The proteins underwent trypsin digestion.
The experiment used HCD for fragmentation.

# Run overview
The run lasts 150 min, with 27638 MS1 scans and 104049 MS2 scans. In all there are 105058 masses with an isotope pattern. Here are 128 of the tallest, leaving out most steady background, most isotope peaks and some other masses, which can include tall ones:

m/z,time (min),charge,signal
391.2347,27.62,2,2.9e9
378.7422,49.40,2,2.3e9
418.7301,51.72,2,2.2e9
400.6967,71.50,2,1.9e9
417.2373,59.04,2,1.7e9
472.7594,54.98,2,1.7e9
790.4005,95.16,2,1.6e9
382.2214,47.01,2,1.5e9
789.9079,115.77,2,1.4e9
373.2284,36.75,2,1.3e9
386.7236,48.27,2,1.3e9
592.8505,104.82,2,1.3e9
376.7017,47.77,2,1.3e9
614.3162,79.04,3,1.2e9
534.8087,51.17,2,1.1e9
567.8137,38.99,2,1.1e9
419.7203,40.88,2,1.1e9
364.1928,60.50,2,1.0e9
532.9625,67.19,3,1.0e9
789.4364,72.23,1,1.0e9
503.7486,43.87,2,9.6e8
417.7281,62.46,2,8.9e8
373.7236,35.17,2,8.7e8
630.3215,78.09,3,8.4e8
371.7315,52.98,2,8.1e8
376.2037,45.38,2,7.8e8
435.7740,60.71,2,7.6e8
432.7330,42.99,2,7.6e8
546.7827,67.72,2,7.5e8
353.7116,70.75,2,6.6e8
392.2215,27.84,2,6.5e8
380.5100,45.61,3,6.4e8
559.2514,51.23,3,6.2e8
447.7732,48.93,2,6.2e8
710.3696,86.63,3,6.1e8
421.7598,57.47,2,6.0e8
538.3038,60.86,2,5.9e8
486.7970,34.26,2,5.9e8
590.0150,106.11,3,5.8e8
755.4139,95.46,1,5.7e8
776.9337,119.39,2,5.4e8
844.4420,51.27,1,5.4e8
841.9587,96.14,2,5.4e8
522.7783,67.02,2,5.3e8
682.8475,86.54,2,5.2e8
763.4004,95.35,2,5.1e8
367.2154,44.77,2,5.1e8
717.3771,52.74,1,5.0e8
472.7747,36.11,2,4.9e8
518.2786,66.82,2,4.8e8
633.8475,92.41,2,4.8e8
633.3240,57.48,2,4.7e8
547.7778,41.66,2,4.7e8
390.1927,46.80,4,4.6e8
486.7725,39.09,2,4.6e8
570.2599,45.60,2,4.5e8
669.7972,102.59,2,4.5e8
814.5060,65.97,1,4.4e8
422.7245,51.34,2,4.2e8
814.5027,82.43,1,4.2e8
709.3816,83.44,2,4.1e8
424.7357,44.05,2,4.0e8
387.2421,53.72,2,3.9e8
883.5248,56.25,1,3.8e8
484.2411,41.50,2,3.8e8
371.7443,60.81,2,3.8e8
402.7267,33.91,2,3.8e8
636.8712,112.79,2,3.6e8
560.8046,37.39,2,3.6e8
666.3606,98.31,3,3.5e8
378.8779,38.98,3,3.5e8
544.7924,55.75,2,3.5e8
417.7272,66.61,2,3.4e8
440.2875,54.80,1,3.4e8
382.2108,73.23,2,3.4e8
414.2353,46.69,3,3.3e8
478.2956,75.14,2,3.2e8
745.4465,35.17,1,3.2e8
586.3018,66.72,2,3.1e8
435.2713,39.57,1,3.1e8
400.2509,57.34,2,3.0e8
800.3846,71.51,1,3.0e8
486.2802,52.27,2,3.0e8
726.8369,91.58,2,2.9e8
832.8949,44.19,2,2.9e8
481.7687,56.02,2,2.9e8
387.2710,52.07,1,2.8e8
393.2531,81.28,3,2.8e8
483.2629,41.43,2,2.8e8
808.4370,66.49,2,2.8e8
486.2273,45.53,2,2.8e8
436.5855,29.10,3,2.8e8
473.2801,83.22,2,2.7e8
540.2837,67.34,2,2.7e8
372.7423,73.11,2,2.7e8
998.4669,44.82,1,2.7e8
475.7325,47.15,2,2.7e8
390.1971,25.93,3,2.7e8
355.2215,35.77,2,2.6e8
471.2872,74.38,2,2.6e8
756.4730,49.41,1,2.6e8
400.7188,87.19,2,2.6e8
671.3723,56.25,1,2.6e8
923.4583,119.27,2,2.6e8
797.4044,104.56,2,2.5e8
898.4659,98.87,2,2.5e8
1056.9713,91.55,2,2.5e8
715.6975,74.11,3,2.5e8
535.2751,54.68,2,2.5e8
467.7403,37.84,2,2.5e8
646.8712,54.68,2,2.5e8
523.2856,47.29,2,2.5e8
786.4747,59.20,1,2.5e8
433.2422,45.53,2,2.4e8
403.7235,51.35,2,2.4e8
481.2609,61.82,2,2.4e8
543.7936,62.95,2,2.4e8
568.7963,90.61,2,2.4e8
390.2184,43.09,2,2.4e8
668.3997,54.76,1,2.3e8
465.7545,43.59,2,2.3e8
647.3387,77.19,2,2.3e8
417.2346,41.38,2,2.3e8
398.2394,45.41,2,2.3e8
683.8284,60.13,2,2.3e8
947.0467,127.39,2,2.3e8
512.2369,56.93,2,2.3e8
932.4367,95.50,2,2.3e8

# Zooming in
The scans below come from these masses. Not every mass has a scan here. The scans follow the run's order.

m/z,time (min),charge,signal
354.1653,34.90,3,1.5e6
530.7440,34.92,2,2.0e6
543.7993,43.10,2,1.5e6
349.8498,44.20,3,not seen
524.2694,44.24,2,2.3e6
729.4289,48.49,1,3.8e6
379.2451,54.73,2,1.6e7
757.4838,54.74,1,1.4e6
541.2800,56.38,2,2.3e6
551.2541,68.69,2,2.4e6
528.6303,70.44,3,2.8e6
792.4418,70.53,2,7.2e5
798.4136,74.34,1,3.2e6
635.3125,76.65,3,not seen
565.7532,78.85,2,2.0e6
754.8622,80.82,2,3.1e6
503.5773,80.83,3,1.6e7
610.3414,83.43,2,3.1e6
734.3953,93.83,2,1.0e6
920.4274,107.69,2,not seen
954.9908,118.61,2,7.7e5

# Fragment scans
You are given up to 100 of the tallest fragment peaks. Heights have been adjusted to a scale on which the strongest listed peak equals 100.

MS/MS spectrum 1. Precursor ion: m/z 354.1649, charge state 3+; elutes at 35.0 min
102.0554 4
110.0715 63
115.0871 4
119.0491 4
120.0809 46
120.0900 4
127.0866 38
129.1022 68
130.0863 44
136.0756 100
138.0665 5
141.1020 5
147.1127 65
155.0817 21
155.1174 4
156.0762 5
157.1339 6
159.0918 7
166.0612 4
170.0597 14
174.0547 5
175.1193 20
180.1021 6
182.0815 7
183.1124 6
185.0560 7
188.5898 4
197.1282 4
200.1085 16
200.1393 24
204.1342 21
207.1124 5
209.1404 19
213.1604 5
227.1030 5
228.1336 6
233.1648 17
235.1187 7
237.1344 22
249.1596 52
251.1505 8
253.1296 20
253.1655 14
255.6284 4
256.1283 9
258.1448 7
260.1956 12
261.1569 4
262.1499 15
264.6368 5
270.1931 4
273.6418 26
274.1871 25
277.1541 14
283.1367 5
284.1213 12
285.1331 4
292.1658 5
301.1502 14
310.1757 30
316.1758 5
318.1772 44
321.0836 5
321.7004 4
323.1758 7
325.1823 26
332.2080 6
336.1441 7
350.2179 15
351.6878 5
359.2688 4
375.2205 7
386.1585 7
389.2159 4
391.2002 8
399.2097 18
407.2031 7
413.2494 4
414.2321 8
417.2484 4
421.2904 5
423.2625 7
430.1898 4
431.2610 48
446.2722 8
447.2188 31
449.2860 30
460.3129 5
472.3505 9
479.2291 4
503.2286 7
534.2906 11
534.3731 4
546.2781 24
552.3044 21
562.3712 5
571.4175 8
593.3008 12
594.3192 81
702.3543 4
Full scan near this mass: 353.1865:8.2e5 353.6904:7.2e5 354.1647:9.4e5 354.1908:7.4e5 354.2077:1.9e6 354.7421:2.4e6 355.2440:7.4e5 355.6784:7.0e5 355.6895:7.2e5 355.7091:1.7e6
Rank 1: DNEGVFHSR
P(correct): 0.99
Assignments:
102.0554 Imm-E
110.0715 Imm-H
120.0809 Imm-F
175.1193 y1
200.1085 y3 2+
262.1499 y2
264.6368 y4-H2O 2+
273.6418 y4 2+
323.1758 y5 2+
351.6878 y6 2+
399.2097 y3
407.2031 y7-H2O 2+
546.2781 y4

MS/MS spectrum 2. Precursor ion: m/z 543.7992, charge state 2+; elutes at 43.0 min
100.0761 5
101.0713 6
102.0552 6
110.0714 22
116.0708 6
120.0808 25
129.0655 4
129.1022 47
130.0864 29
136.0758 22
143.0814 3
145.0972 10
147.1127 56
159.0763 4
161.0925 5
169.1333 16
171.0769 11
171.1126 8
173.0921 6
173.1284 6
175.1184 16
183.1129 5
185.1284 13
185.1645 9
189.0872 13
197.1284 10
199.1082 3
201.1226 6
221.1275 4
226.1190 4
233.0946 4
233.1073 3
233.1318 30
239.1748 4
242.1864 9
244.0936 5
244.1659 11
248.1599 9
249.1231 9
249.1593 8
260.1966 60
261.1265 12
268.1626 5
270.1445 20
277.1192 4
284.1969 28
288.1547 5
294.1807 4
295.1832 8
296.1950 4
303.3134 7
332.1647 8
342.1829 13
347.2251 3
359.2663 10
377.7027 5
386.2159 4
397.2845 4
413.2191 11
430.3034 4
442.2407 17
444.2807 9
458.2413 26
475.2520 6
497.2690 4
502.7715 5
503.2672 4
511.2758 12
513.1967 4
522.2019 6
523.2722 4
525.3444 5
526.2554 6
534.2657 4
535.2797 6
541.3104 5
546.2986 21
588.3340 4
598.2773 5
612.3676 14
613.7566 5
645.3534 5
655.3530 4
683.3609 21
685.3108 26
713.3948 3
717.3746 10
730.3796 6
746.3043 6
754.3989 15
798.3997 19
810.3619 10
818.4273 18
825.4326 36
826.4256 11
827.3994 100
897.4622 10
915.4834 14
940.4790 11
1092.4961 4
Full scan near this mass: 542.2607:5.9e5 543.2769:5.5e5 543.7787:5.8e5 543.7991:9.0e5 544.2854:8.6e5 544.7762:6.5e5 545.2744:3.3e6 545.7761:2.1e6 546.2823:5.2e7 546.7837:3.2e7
Rank 1: RGIDVNGDIK
P(correct): 0.75
Assignments:
129.1022 y1-H2O
130.0864 y1-NH3
147.1127 y1
242.1864 y2-H2O
260.1966 y2
442.2407 b4
535.2797 p-NH3 2+
541.3104 b5
645.3534 y6
655.3530 b6
810.3619 b8-NH3
827.3994 b8
940.4790 b9

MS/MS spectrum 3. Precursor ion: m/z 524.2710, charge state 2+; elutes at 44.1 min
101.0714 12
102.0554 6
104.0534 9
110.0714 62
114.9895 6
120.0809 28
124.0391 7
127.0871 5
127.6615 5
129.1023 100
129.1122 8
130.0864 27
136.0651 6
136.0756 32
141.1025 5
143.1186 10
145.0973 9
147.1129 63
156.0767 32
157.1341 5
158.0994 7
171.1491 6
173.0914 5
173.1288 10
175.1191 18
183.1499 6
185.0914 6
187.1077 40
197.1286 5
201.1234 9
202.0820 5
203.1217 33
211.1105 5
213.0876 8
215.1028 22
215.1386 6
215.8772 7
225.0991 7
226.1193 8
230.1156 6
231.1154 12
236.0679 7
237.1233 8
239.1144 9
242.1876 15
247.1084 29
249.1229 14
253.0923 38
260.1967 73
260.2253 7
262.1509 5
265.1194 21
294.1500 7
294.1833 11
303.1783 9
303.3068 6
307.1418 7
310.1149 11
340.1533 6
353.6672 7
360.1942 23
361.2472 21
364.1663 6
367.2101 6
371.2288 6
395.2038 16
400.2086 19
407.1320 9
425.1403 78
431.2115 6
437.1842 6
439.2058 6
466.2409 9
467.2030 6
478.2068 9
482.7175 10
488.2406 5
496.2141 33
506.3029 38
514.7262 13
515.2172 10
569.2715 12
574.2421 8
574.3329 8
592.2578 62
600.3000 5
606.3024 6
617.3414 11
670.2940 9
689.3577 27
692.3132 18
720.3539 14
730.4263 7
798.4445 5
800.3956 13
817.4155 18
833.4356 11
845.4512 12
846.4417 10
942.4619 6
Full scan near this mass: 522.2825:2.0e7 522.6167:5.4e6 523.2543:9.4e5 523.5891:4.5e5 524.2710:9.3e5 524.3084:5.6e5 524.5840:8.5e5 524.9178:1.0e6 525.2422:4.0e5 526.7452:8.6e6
Rank 1: DVLKPMGC(cam)K
P(correct): 0.98
Assignments:
104.0534 Imm-M
129.1023 y1-H2O
130.0864 y1-NH3
147.1129 y1
187.1077 a2
215.1028 b2
307.1418 y2
364.1663 y3
592.2578 y5
720.3539 y6
833.4356 y7

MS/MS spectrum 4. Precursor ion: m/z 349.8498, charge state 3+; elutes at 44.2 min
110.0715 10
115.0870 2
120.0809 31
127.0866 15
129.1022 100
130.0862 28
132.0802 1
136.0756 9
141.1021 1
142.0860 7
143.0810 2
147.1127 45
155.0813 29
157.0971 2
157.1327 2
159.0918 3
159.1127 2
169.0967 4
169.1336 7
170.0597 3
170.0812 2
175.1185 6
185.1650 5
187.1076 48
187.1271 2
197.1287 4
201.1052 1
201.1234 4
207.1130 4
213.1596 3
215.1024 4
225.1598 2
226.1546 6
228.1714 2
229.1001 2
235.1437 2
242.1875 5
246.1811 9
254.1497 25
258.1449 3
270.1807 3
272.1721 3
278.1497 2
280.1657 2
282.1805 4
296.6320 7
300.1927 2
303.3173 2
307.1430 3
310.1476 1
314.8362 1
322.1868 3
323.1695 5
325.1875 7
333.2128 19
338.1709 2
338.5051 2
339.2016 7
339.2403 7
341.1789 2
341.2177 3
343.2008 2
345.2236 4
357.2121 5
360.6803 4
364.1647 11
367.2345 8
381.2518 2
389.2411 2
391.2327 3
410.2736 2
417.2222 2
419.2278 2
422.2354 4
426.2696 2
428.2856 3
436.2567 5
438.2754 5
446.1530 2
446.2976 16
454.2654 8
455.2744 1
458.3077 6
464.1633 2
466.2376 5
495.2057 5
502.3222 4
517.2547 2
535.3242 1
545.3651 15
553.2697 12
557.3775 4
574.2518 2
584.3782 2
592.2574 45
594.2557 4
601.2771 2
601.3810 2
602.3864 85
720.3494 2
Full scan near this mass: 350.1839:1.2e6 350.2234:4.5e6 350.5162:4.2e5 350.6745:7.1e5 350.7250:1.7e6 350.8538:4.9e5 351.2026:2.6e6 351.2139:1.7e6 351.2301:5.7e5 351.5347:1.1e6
The same neutral mass as scan 3, at another charge and at about the same time. Shared peaks include scan 3's b2, y1, y2, y3, y5 and y6.
Rank 1: DVLKPMGC(cam)K
P(correct): 0.99
Assignments:
129.1022 y1-H2O
130.0862 y1-NH3
147.1127 y1
187.1076 a2
215.1024 b2
296.6320 y5 2+
300.1927 a3
307.1430 y2
339.2403 int LKP
360.6803 y6 2+
364.1647 y3
417.2222 y7 2+
438.2754 b4-H2O
446.1530 int PMGC(cam)
495.2057 y4
535.3242 b5-H2O
592.2574 y5
720.3494 y6

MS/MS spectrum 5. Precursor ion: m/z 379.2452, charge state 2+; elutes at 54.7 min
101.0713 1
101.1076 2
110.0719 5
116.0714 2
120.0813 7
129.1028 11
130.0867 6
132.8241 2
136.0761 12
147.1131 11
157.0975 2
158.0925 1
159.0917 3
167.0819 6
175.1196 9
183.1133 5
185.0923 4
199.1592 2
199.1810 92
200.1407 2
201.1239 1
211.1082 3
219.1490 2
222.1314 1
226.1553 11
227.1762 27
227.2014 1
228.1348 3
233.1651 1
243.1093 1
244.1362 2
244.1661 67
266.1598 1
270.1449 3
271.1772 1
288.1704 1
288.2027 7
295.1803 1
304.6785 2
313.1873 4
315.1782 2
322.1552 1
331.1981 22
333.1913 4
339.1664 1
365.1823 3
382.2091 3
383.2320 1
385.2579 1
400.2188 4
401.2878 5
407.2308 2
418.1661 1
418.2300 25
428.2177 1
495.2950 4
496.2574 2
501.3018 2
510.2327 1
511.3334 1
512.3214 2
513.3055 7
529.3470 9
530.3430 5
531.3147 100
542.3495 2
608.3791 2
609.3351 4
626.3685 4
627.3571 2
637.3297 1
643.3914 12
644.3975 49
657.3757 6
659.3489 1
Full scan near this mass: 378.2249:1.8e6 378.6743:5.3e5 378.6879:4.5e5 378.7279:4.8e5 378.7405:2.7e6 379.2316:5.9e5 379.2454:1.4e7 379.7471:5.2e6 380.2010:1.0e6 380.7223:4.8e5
Rank 1: LLLSSPK
P(correct): 0.95
Assignments:
101.1076 Imm-K
129.1028 y1-H2O
130.0867 y1-NH3
147.1131 y1
157.0975 int SP-CO
167.0819 int SP-H2O
183.1133 int LS-H2O
185.0923 int SP
199.1810 a2
201.1239 int LS
226.1553 y2-H2O
227.1762 b2
244.1661 y2
266.1598 y5 2+
313.1873 y3-H2O
331.1981 y3
400.2188 y4-H2O
418.2300 y4
513.3055 y5-H2O
531.3147 y5
644.3975 y6

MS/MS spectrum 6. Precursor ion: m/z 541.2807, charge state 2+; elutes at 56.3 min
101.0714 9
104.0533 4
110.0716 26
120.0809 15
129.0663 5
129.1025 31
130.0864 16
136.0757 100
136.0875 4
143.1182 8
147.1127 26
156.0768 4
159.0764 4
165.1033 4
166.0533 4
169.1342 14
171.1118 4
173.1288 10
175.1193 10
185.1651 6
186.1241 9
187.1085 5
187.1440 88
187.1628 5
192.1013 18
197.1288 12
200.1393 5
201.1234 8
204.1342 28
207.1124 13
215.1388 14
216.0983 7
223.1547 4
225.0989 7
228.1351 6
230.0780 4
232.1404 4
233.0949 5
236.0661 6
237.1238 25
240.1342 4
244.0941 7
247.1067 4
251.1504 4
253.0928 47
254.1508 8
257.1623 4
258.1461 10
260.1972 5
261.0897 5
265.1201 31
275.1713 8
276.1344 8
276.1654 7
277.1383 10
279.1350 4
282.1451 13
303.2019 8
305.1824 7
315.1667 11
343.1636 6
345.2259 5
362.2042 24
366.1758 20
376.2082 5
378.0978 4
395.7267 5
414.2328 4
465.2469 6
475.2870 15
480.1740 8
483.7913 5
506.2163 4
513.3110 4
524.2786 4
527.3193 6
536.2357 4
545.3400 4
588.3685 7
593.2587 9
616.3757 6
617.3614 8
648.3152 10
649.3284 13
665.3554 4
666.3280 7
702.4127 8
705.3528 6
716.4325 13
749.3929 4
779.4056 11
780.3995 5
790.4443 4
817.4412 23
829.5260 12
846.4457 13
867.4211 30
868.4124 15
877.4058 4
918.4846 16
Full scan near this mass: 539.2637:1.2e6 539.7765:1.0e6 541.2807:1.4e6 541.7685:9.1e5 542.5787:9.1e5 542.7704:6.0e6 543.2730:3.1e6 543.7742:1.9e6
Rank 1: YTDNLIGTGK
P(correct): 0.99
Assignments:
129.1025 y1-H2O
130.0864 y1-NH3
136.0757 Imm-Y
147.1127 y1
186.1241 y2-H2O
187.1085 y2-NH3
204.1342 y2
216.0983 int GTG
237.1238 a2
247.1067 b2-H2O
265.1201 b2
305.1824 y3
343.1636 int DNL
362.2042 y4
475.2870 y5
588.3685 y6
702.4127 y7
817.4412 y8
918.4846 y9

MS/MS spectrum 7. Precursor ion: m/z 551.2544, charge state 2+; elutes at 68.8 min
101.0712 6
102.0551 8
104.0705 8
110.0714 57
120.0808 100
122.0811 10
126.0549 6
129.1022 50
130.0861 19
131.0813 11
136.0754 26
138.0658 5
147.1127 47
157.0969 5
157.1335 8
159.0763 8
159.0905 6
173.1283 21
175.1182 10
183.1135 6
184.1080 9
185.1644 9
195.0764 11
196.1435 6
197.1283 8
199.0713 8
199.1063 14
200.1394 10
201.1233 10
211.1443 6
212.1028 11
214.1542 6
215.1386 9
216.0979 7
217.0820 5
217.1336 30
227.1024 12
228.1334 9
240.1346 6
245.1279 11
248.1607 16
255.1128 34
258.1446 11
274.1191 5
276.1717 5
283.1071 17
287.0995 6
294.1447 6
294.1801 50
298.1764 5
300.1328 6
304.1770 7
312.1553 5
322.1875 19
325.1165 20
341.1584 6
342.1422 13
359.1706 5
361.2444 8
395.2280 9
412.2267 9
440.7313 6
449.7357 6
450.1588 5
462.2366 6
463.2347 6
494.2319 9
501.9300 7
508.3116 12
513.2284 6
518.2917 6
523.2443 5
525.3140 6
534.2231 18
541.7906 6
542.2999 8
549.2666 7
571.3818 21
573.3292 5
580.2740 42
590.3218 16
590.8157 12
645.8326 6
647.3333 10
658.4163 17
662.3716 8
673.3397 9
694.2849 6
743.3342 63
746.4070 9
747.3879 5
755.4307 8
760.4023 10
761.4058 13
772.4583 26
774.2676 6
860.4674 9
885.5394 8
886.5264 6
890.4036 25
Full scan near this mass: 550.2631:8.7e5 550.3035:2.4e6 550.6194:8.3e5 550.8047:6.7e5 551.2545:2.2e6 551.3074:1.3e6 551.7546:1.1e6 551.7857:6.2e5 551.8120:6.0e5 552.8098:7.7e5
Rank 1: NPFYGNDFK
P(correct): 0.99
Assignments:
120.0808 Imm-F
129.1022 y1-H2O
130.0861 y1-NH3
136.0754 Imm-Y
147.1127 y1
184.1080 a2
195.0764 b2-NH3
212.1028 b2
276.1717 y2-H2O
287.0995 int GND
294.1801 y2
341.1584 b3-H2O
342.1422 b3-NH3
359.1706 b3
450.1588 int YGND
494.2319 y8 2+
580.2740 y5
694.2849 int PFYGND
743.3342 y6
890.4036 y7

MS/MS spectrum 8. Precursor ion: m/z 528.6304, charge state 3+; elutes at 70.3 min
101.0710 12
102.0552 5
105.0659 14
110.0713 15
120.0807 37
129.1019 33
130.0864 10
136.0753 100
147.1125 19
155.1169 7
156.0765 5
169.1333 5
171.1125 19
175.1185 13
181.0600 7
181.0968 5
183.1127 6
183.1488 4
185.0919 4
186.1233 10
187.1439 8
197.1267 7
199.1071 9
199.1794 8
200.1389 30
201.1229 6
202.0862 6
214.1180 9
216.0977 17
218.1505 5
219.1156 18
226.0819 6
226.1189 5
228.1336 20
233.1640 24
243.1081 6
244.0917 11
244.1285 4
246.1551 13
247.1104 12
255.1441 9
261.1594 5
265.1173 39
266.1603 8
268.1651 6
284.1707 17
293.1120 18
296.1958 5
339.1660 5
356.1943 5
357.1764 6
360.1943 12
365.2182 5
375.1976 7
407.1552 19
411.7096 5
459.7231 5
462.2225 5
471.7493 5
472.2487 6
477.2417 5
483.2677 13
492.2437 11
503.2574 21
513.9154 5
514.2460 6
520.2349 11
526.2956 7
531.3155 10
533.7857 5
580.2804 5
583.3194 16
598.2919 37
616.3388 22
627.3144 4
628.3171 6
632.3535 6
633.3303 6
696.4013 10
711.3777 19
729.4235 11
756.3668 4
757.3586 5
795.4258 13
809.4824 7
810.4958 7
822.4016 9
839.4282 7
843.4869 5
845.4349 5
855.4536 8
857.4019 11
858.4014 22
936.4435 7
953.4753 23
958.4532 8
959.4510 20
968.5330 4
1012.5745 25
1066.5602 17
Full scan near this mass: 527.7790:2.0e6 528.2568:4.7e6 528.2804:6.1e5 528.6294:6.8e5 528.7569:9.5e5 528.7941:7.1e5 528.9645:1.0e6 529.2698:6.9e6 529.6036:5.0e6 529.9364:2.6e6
Rank 1: SQLDKPSVLLQEAR
P(correct): 0.90
Assignments:
101.0710 Imm-Q
102.0552 Imm-E
175.1185 y1
216.0977 b2
246.1551 y2
365.2182 y6 2+
375.1976 y3
503.2574 y4
616.3388 y5
729.4235 y6
855.4536 b8
968.5330 b9
1012.5745 y9
Likely interfering peptide: YENIINQIDAQHK/3 at m/z 529.27, with y1 147.1125, y2 284.1707, b2 293.1120, b3 407.1552, y4 483.2677, b4 520.2349, y5 598.2919, y6 711.3777, y8 953.4753, y9 1066.5602

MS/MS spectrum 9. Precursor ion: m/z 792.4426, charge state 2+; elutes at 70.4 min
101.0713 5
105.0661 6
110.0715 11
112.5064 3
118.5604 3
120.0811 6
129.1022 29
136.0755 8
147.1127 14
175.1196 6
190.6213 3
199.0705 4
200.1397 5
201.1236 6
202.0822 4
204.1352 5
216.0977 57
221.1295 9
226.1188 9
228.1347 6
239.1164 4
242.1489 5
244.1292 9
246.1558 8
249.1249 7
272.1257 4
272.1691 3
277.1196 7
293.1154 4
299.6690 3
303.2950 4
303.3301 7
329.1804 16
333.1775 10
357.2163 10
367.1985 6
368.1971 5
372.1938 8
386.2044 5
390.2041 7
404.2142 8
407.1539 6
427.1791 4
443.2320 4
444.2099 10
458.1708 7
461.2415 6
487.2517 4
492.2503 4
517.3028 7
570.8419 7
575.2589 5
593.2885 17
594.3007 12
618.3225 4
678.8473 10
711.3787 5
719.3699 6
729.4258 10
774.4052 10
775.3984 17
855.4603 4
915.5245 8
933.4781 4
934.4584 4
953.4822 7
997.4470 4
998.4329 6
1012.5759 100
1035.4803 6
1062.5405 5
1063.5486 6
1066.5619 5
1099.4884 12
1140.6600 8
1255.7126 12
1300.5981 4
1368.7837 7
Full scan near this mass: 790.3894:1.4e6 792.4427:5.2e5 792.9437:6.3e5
The same neutral mass as scan 8, in a different charge state and at about the same time. Shared peaks include that scan's b2, b8, y1, y2, y6 and y9.
Rank 1: SQLDKPSVLLQEAR
P(correct): 0.99
Assignments:
101.0713 Imm-Q
175.1196 y1
199.0705 b2-NH3
216.0977 b2
246.1558 y2
329.1804 b3
427.1791 b4-NH3
444.2099 b4
570.8419 y10 2+
729.4258 y6
855.4603 b8
915.5245 y8
1012.5759 y9
1140.6600 y10
1255.7126 y11
1368.7837 y12
Likely interfering peptide: YENIINQIDAQHK/2 at m/z 793.41, with y1 147.1127, b2 293.1154, b3 407.1539, y6 711.3787, y8 953.4822, y9 1066.5619

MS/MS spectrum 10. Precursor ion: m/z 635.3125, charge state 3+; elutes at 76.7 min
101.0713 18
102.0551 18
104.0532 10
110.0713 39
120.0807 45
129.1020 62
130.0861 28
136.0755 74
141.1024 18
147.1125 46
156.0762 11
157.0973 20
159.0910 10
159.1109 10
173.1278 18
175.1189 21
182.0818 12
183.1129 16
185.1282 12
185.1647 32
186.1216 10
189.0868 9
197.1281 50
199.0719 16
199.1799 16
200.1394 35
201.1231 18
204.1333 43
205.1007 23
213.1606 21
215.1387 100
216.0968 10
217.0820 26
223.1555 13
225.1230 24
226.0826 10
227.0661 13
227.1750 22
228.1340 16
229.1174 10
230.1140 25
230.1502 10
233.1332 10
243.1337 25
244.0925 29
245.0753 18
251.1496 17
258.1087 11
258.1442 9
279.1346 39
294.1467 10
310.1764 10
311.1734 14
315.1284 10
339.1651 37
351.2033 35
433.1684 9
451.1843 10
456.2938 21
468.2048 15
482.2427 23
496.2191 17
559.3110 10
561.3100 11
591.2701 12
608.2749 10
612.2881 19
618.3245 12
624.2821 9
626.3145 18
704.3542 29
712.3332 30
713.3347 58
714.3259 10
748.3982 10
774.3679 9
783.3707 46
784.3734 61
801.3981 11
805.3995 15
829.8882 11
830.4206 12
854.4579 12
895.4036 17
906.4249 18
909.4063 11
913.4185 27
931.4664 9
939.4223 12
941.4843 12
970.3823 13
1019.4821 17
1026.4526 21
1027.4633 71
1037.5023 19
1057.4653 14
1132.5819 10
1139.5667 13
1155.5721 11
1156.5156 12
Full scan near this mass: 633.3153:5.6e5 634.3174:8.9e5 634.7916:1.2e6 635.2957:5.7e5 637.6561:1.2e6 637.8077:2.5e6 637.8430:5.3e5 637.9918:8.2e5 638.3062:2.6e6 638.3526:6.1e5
Rank 1: no confident match
Seems to contain ions of: ELNEATEMFGK/2 at m/z 634.79, with y1 147.1125, y2 204.1333, b2 243.1337, y3 351.2033, y4 482.2427, y6 712.3332, y7 783.3707, y9 1026.4526

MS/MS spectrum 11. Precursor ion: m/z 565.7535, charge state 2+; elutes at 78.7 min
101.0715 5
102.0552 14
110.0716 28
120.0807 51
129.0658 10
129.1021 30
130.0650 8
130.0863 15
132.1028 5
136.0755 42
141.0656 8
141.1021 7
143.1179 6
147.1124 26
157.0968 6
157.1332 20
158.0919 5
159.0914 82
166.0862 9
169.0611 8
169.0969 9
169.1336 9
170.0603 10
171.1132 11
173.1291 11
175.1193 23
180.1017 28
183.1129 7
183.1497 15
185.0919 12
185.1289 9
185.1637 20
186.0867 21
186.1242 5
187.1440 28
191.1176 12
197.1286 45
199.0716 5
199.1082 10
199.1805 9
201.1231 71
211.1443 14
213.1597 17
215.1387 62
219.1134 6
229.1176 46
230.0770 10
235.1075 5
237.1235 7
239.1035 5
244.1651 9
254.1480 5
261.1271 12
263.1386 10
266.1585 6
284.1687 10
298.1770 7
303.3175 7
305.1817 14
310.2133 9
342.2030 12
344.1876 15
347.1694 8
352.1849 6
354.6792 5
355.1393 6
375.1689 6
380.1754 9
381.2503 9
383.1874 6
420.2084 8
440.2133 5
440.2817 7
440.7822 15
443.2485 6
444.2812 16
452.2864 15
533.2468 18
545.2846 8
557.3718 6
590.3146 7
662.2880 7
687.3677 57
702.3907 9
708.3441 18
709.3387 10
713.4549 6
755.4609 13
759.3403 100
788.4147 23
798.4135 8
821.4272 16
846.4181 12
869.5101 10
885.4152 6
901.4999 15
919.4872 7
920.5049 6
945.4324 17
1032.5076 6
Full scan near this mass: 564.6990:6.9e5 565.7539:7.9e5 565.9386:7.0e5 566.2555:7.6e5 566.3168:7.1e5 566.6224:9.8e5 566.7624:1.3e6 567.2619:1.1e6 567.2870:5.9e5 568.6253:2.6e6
Rank 1: ANWPEWGDR
P(correct): 0.99
Assignments:
102.0552 Imm-E
158.0919 a2
159.0914 Imm-W
169.0611 b2-NH3
175.1193 y1
186.0867 b2
347.1694 y3
355.1393 b3-NH3
380.1754 y6 2+
533.2468 y4
662.2880 y5
759.3403 y6
945.4324 y7

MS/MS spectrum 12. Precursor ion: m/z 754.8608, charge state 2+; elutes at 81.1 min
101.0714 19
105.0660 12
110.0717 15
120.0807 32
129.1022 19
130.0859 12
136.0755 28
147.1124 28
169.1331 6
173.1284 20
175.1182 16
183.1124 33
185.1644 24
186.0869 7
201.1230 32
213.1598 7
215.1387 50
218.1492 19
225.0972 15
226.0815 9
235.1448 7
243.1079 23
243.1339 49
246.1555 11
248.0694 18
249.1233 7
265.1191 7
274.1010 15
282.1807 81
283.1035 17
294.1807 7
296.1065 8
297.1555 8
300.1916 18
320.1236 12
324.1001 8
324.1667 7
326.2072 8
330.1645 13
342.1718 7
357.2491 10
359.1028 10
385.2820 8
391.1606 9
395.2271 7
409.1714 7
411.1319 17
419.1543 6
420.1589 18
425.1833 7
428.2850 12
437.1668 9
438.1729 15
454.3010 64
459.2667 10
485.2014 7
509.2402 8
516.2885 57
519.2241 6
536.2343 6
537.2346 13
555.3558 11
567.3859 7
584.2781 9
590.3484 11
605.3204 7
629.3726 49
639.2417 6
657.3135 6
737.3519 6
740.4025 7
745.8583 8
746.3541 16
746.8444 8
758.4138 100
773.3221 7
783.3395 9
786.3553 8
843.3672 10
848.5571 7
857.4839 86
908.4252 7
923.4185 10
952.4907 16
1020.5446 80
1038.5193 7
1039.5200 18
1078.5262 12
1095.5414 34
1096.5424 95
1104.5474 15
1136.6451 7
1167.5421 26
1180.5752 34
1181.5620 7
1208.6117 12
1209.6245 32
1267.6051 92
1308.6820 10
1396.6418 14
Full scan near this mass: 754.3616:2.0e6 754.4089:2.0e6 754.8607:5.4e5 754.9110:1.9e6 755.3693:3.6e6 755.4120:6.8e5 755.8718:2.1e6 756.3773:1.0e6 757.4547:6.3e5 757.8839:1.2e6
Rank 1: QNVPFHEFDTFK
P(correct): 0.90
Assignments:
101.0714 a1
110.0717 Imm-H
120.0807 Imm-F
129.1022 y1-H2O
130.0859 y1-NH3
147.1124 y1
225.0972 b2-H2O
226.0815 b2-NH3
243.1079 b2
294.1807 y2
324.1667 b3-H2O
342.1718 b3
395.2271 y3
584.2781 y9 2+
657.3135 y5
745.8583 p-H2O 2+
746.3541 p-NH3 2+
786.3553 y6
923.4185 y7
1167.5421 y9

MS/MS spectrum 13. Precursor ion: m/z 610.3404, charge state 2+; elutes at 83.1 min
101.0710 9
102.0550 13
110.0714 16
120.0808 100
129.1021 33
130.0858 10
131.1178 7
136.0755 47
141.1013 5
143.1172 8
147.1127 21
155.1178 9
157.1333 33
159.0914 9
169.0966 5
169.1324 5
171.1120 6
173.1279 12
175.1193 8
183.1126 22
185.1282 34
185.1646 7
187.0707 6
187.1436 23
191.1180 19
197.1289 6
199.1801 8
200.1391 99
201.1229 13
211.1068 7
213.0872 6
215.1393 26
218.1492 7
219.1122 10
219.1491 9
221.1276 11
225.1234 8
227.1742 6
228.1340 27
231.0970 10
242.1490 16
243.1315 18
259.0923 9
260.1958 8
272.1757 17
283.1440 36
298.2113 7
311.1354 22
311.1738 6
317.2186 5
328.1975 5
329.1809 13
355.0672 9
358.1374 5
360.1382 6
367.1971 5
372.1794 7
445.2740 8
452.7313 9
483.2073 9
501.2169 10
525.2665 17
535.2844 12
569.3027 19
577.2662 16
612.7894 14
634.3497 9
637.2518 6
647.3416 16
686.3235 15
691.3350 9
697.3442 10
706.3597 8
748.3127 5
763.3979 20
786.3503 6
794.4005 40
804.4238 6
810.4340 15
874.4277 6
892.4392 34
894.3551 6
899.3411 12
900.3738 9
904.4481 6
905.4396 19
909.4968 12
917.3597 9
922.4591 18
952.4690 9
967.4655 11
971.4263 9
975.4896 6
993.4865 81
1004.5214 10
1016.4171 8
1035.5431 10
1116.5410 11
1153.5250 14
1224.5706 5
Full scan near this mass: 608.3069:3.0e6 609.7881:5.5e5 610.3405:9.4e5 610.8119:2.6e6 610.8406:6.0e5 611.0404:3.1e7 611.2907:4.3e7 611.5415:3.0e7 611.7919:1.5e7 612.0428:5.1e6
Rank 1: ALLQFSDVQAK
P(correct): 0.99
Assignments:
101.0710 Imm-Q
120.0808 Imm-F
129.1021 y1-H2O
130.0858 y1-NH3
147.1127 y1
157.1333 a2
185.1282 b2
200.1391 y2-H2O
201.1229 y2-NH3
218.1492 y2
298.2113 b3
328.1975 y3-H2O
329.1809 y3-NH3
445.2740 y4
452.7313 y8-H2O 2+
794.4005 y7
904.4481 y8-H2O
905.4396 y8-NH3
922.4591 y8
1035.5431 y9

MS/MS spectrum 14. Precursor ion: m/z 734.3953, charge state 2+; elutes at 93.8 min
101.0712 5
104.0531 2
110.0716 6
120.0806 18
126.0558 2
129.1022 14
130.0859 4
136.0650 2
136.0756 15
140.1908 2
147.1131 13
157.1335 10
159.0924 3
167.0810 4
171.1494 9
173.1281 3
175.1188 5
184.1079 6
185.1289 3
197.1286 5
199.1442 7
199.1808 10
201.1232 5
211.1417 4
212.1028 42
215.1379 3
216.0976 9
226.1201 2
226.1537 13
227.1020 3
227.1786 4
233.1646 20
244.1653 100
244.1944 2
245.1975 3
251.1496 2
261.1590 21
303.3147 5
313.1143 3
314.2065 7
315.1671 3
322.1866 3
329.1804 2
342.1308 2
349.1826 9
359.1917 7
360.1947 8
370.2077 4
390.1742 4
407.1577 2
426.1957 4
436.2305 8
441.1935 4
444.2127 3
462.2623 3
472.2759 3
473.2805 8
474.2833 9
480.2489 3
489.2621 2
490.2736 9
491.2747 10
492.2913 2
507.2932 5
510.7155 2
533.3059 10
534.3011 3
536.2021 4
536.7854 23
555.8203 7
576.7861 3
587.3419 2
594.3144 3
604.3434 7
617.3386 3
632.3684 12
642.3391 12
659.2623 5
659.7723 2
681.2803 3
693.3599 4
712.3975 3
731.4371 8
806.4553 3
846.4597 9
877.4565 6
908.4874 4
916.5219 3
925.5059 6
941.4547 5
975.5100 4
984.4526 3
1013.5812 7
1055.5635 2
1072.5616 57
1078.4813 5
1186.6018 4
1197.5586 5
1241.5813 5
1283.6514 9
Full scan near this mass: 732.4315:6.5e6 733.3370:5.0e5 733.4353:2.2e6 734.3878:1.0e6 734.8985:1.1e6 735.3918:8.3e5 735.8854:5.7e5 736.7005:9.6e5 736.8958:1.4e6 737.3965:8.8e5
Rank 1: AIPNPEDVVAISSR
P(correct): 0.99
Assignments:
157.1335 a2
175.1188 y1
185.1289 b2
342.1308 int PED
349.1826 y3
359.1917 int AISS
462.2623 y4
533.3059 y5
536.7854 y10 2+
632.3684 y6
642.3391 y12 2+
731.4371 y7
846.4597 y8
975.5100 y9
1072.5616 y10
1186.6018 y11
1283.6514 y12

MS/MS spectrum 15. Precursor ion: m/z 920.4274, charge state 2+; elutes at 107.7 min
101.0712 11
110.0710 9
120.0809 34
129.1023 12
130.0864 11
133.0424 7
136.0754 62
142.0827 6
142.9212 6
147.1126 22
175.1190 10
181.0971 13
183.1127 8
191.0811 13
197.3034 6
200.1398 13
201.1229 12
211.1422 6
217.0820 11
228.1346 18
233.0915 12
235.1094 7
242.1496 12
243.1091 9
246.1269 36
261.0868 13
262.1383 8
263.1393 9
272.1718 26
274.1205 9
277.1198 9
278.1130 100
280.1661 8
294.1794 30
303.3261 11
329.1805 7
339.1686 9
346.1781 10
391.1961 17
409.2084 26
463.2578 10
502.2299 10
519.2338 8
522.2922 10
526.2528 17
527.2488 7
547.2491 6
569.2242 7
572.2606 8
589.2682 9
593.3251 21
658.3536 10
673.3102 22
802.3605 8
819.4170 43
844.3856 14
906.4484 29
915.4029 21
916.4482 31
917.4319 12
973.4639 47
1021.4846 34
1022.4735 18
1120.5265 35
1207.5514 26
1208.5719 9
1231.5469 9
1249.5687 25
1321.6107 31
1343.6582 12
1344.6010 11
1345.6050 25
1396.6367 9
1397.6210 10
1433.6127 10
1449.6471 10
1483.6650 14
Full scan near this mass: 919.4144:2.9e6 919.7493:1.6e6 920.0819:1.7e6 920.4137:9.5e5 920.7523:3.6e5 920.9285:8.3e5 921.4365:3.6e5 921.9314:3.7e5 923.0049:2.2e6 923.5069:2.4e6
Rank 1: YNIQNWDSPEALDFK
P(correct): 0.99
Assignments:
101.0712 Imm-Q
120.0809 Imm-F
129.1023 y1-H2O
130.0864 y1-NH3
136.0754 Imm-Y
147.1126 y1
200.1398 int NI-CO
228.1346 int NI
242.1496 int IQ
243.1091 int QN
261.0868 b2-NH3
278.1130 b2
294.1794 y2
391.1961 b3
409.2084 y3
502.2299 b4-NH3
522.2922 y4
526.2528 int PEALD
593.3251 y5
802.3605 b6-NH3
819.4170 y7
906.4484 y8
1021.4846 y9
1207.5514 y10
1321.6107 y11
1449.6471 y12

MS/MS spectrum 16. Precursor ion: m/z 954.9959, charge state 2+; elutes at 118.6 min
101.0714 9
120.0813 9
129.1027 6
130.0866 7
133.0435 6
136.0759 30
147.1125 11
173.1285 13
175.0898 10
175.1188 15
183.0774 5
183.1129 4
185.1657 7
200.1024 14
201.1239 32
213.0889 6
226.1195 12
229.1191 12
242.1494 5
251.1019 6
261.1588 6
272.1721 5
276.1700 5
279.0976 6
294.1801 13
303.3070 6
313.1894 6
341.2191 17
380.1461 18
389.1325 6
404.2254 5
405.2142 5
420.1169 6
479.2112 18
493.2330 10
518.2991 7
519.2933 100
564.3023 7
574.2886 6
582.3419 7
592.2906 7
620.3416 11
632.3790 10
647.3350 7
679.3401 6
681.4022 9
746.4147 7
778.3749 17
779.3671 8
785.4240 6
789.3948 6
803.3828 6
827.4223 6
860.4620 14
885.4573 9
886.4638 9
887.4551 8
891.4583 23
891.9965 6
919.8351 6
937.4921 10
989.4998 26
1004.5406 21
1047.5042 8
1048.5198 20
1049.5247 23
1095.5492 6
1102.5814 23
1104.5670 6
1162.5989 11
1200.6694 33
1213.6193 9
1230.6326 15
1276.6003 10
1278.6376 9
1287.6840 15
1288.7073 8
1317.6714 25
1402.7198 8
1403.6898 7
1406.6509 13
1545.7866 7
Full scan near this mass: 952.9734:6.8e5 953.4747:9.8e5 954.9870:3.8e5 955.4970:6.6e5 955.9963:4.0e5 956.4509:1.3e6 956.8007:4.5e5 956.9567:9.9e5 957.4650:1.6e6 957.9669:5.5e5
Rank 1: VTYDLSQLENNLPQFK
P(correct): 0.90
Assignments:
101.0714 Imm-Q
120.0813 Imm-F
129.1027 y1-H2O
130.0866 y1-NH3
136.0759 Imm-Y
147.1125 y1
173.1285 a2
183.1129 b2-H2O
201.1239 b2
226.1195 int PQ
229.1191 int DL
242.1494 int QL
251.1019 int YD-CO
276.1700 y2-H2O
279.0976 int YD
294.1801 y2
380.1461 int TYD
404.2254 y3-H2O
405.2142 y3-NH3
479.2112 b4
519.2933 y4
564.3023 a5
574.2886 b5-H2O
592.2906 b5
632.3790 y5
679.3401 b6
746.4147 y6
860.4620 y7
989.4998 y8
1049.5247 b9
1102.5814 y9
1213.6193 y10-NH3
1230.6326 y10
1317.6714 y11
1545.7866 y13

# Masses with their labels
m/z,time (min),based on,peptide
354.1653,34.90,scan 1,DNEGVFHSR
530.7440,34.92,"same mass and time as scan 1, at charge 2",DNEGVFHSR
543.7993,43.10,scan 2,RGIDVNGDIK (uncertain)
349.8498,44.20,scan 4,DVLKPMGC(cam)K
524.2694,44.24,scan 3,DVLKPMGC(cam)K
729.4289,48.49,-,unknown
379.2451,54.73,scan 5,LLLSSPK
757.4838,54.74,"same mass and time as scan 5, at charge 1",LLLSSPK
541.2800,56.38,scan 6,YTDNLIGTGK
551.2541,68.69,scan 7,NPFYGNDFK
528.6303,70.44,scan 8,SQLDKPSVLLQEAR
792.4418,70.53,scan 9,SQLDKPSVLLQEAR
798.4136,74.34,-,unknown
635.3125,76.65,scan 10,unknown
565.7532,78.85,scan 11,ANWPEWGDR
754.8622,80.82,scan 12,QNVPFHEFDTFK
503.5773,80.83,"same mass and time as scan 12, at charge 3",QNVPFHEFDTFK
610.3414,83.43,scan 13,ALLQFSDVQAK
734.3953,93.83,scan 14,AIPNPEDVVAISSR
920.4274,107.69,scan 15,YNIQNWDSPEALDFK
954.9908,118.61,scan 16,VTYDLSQLENNLPQFK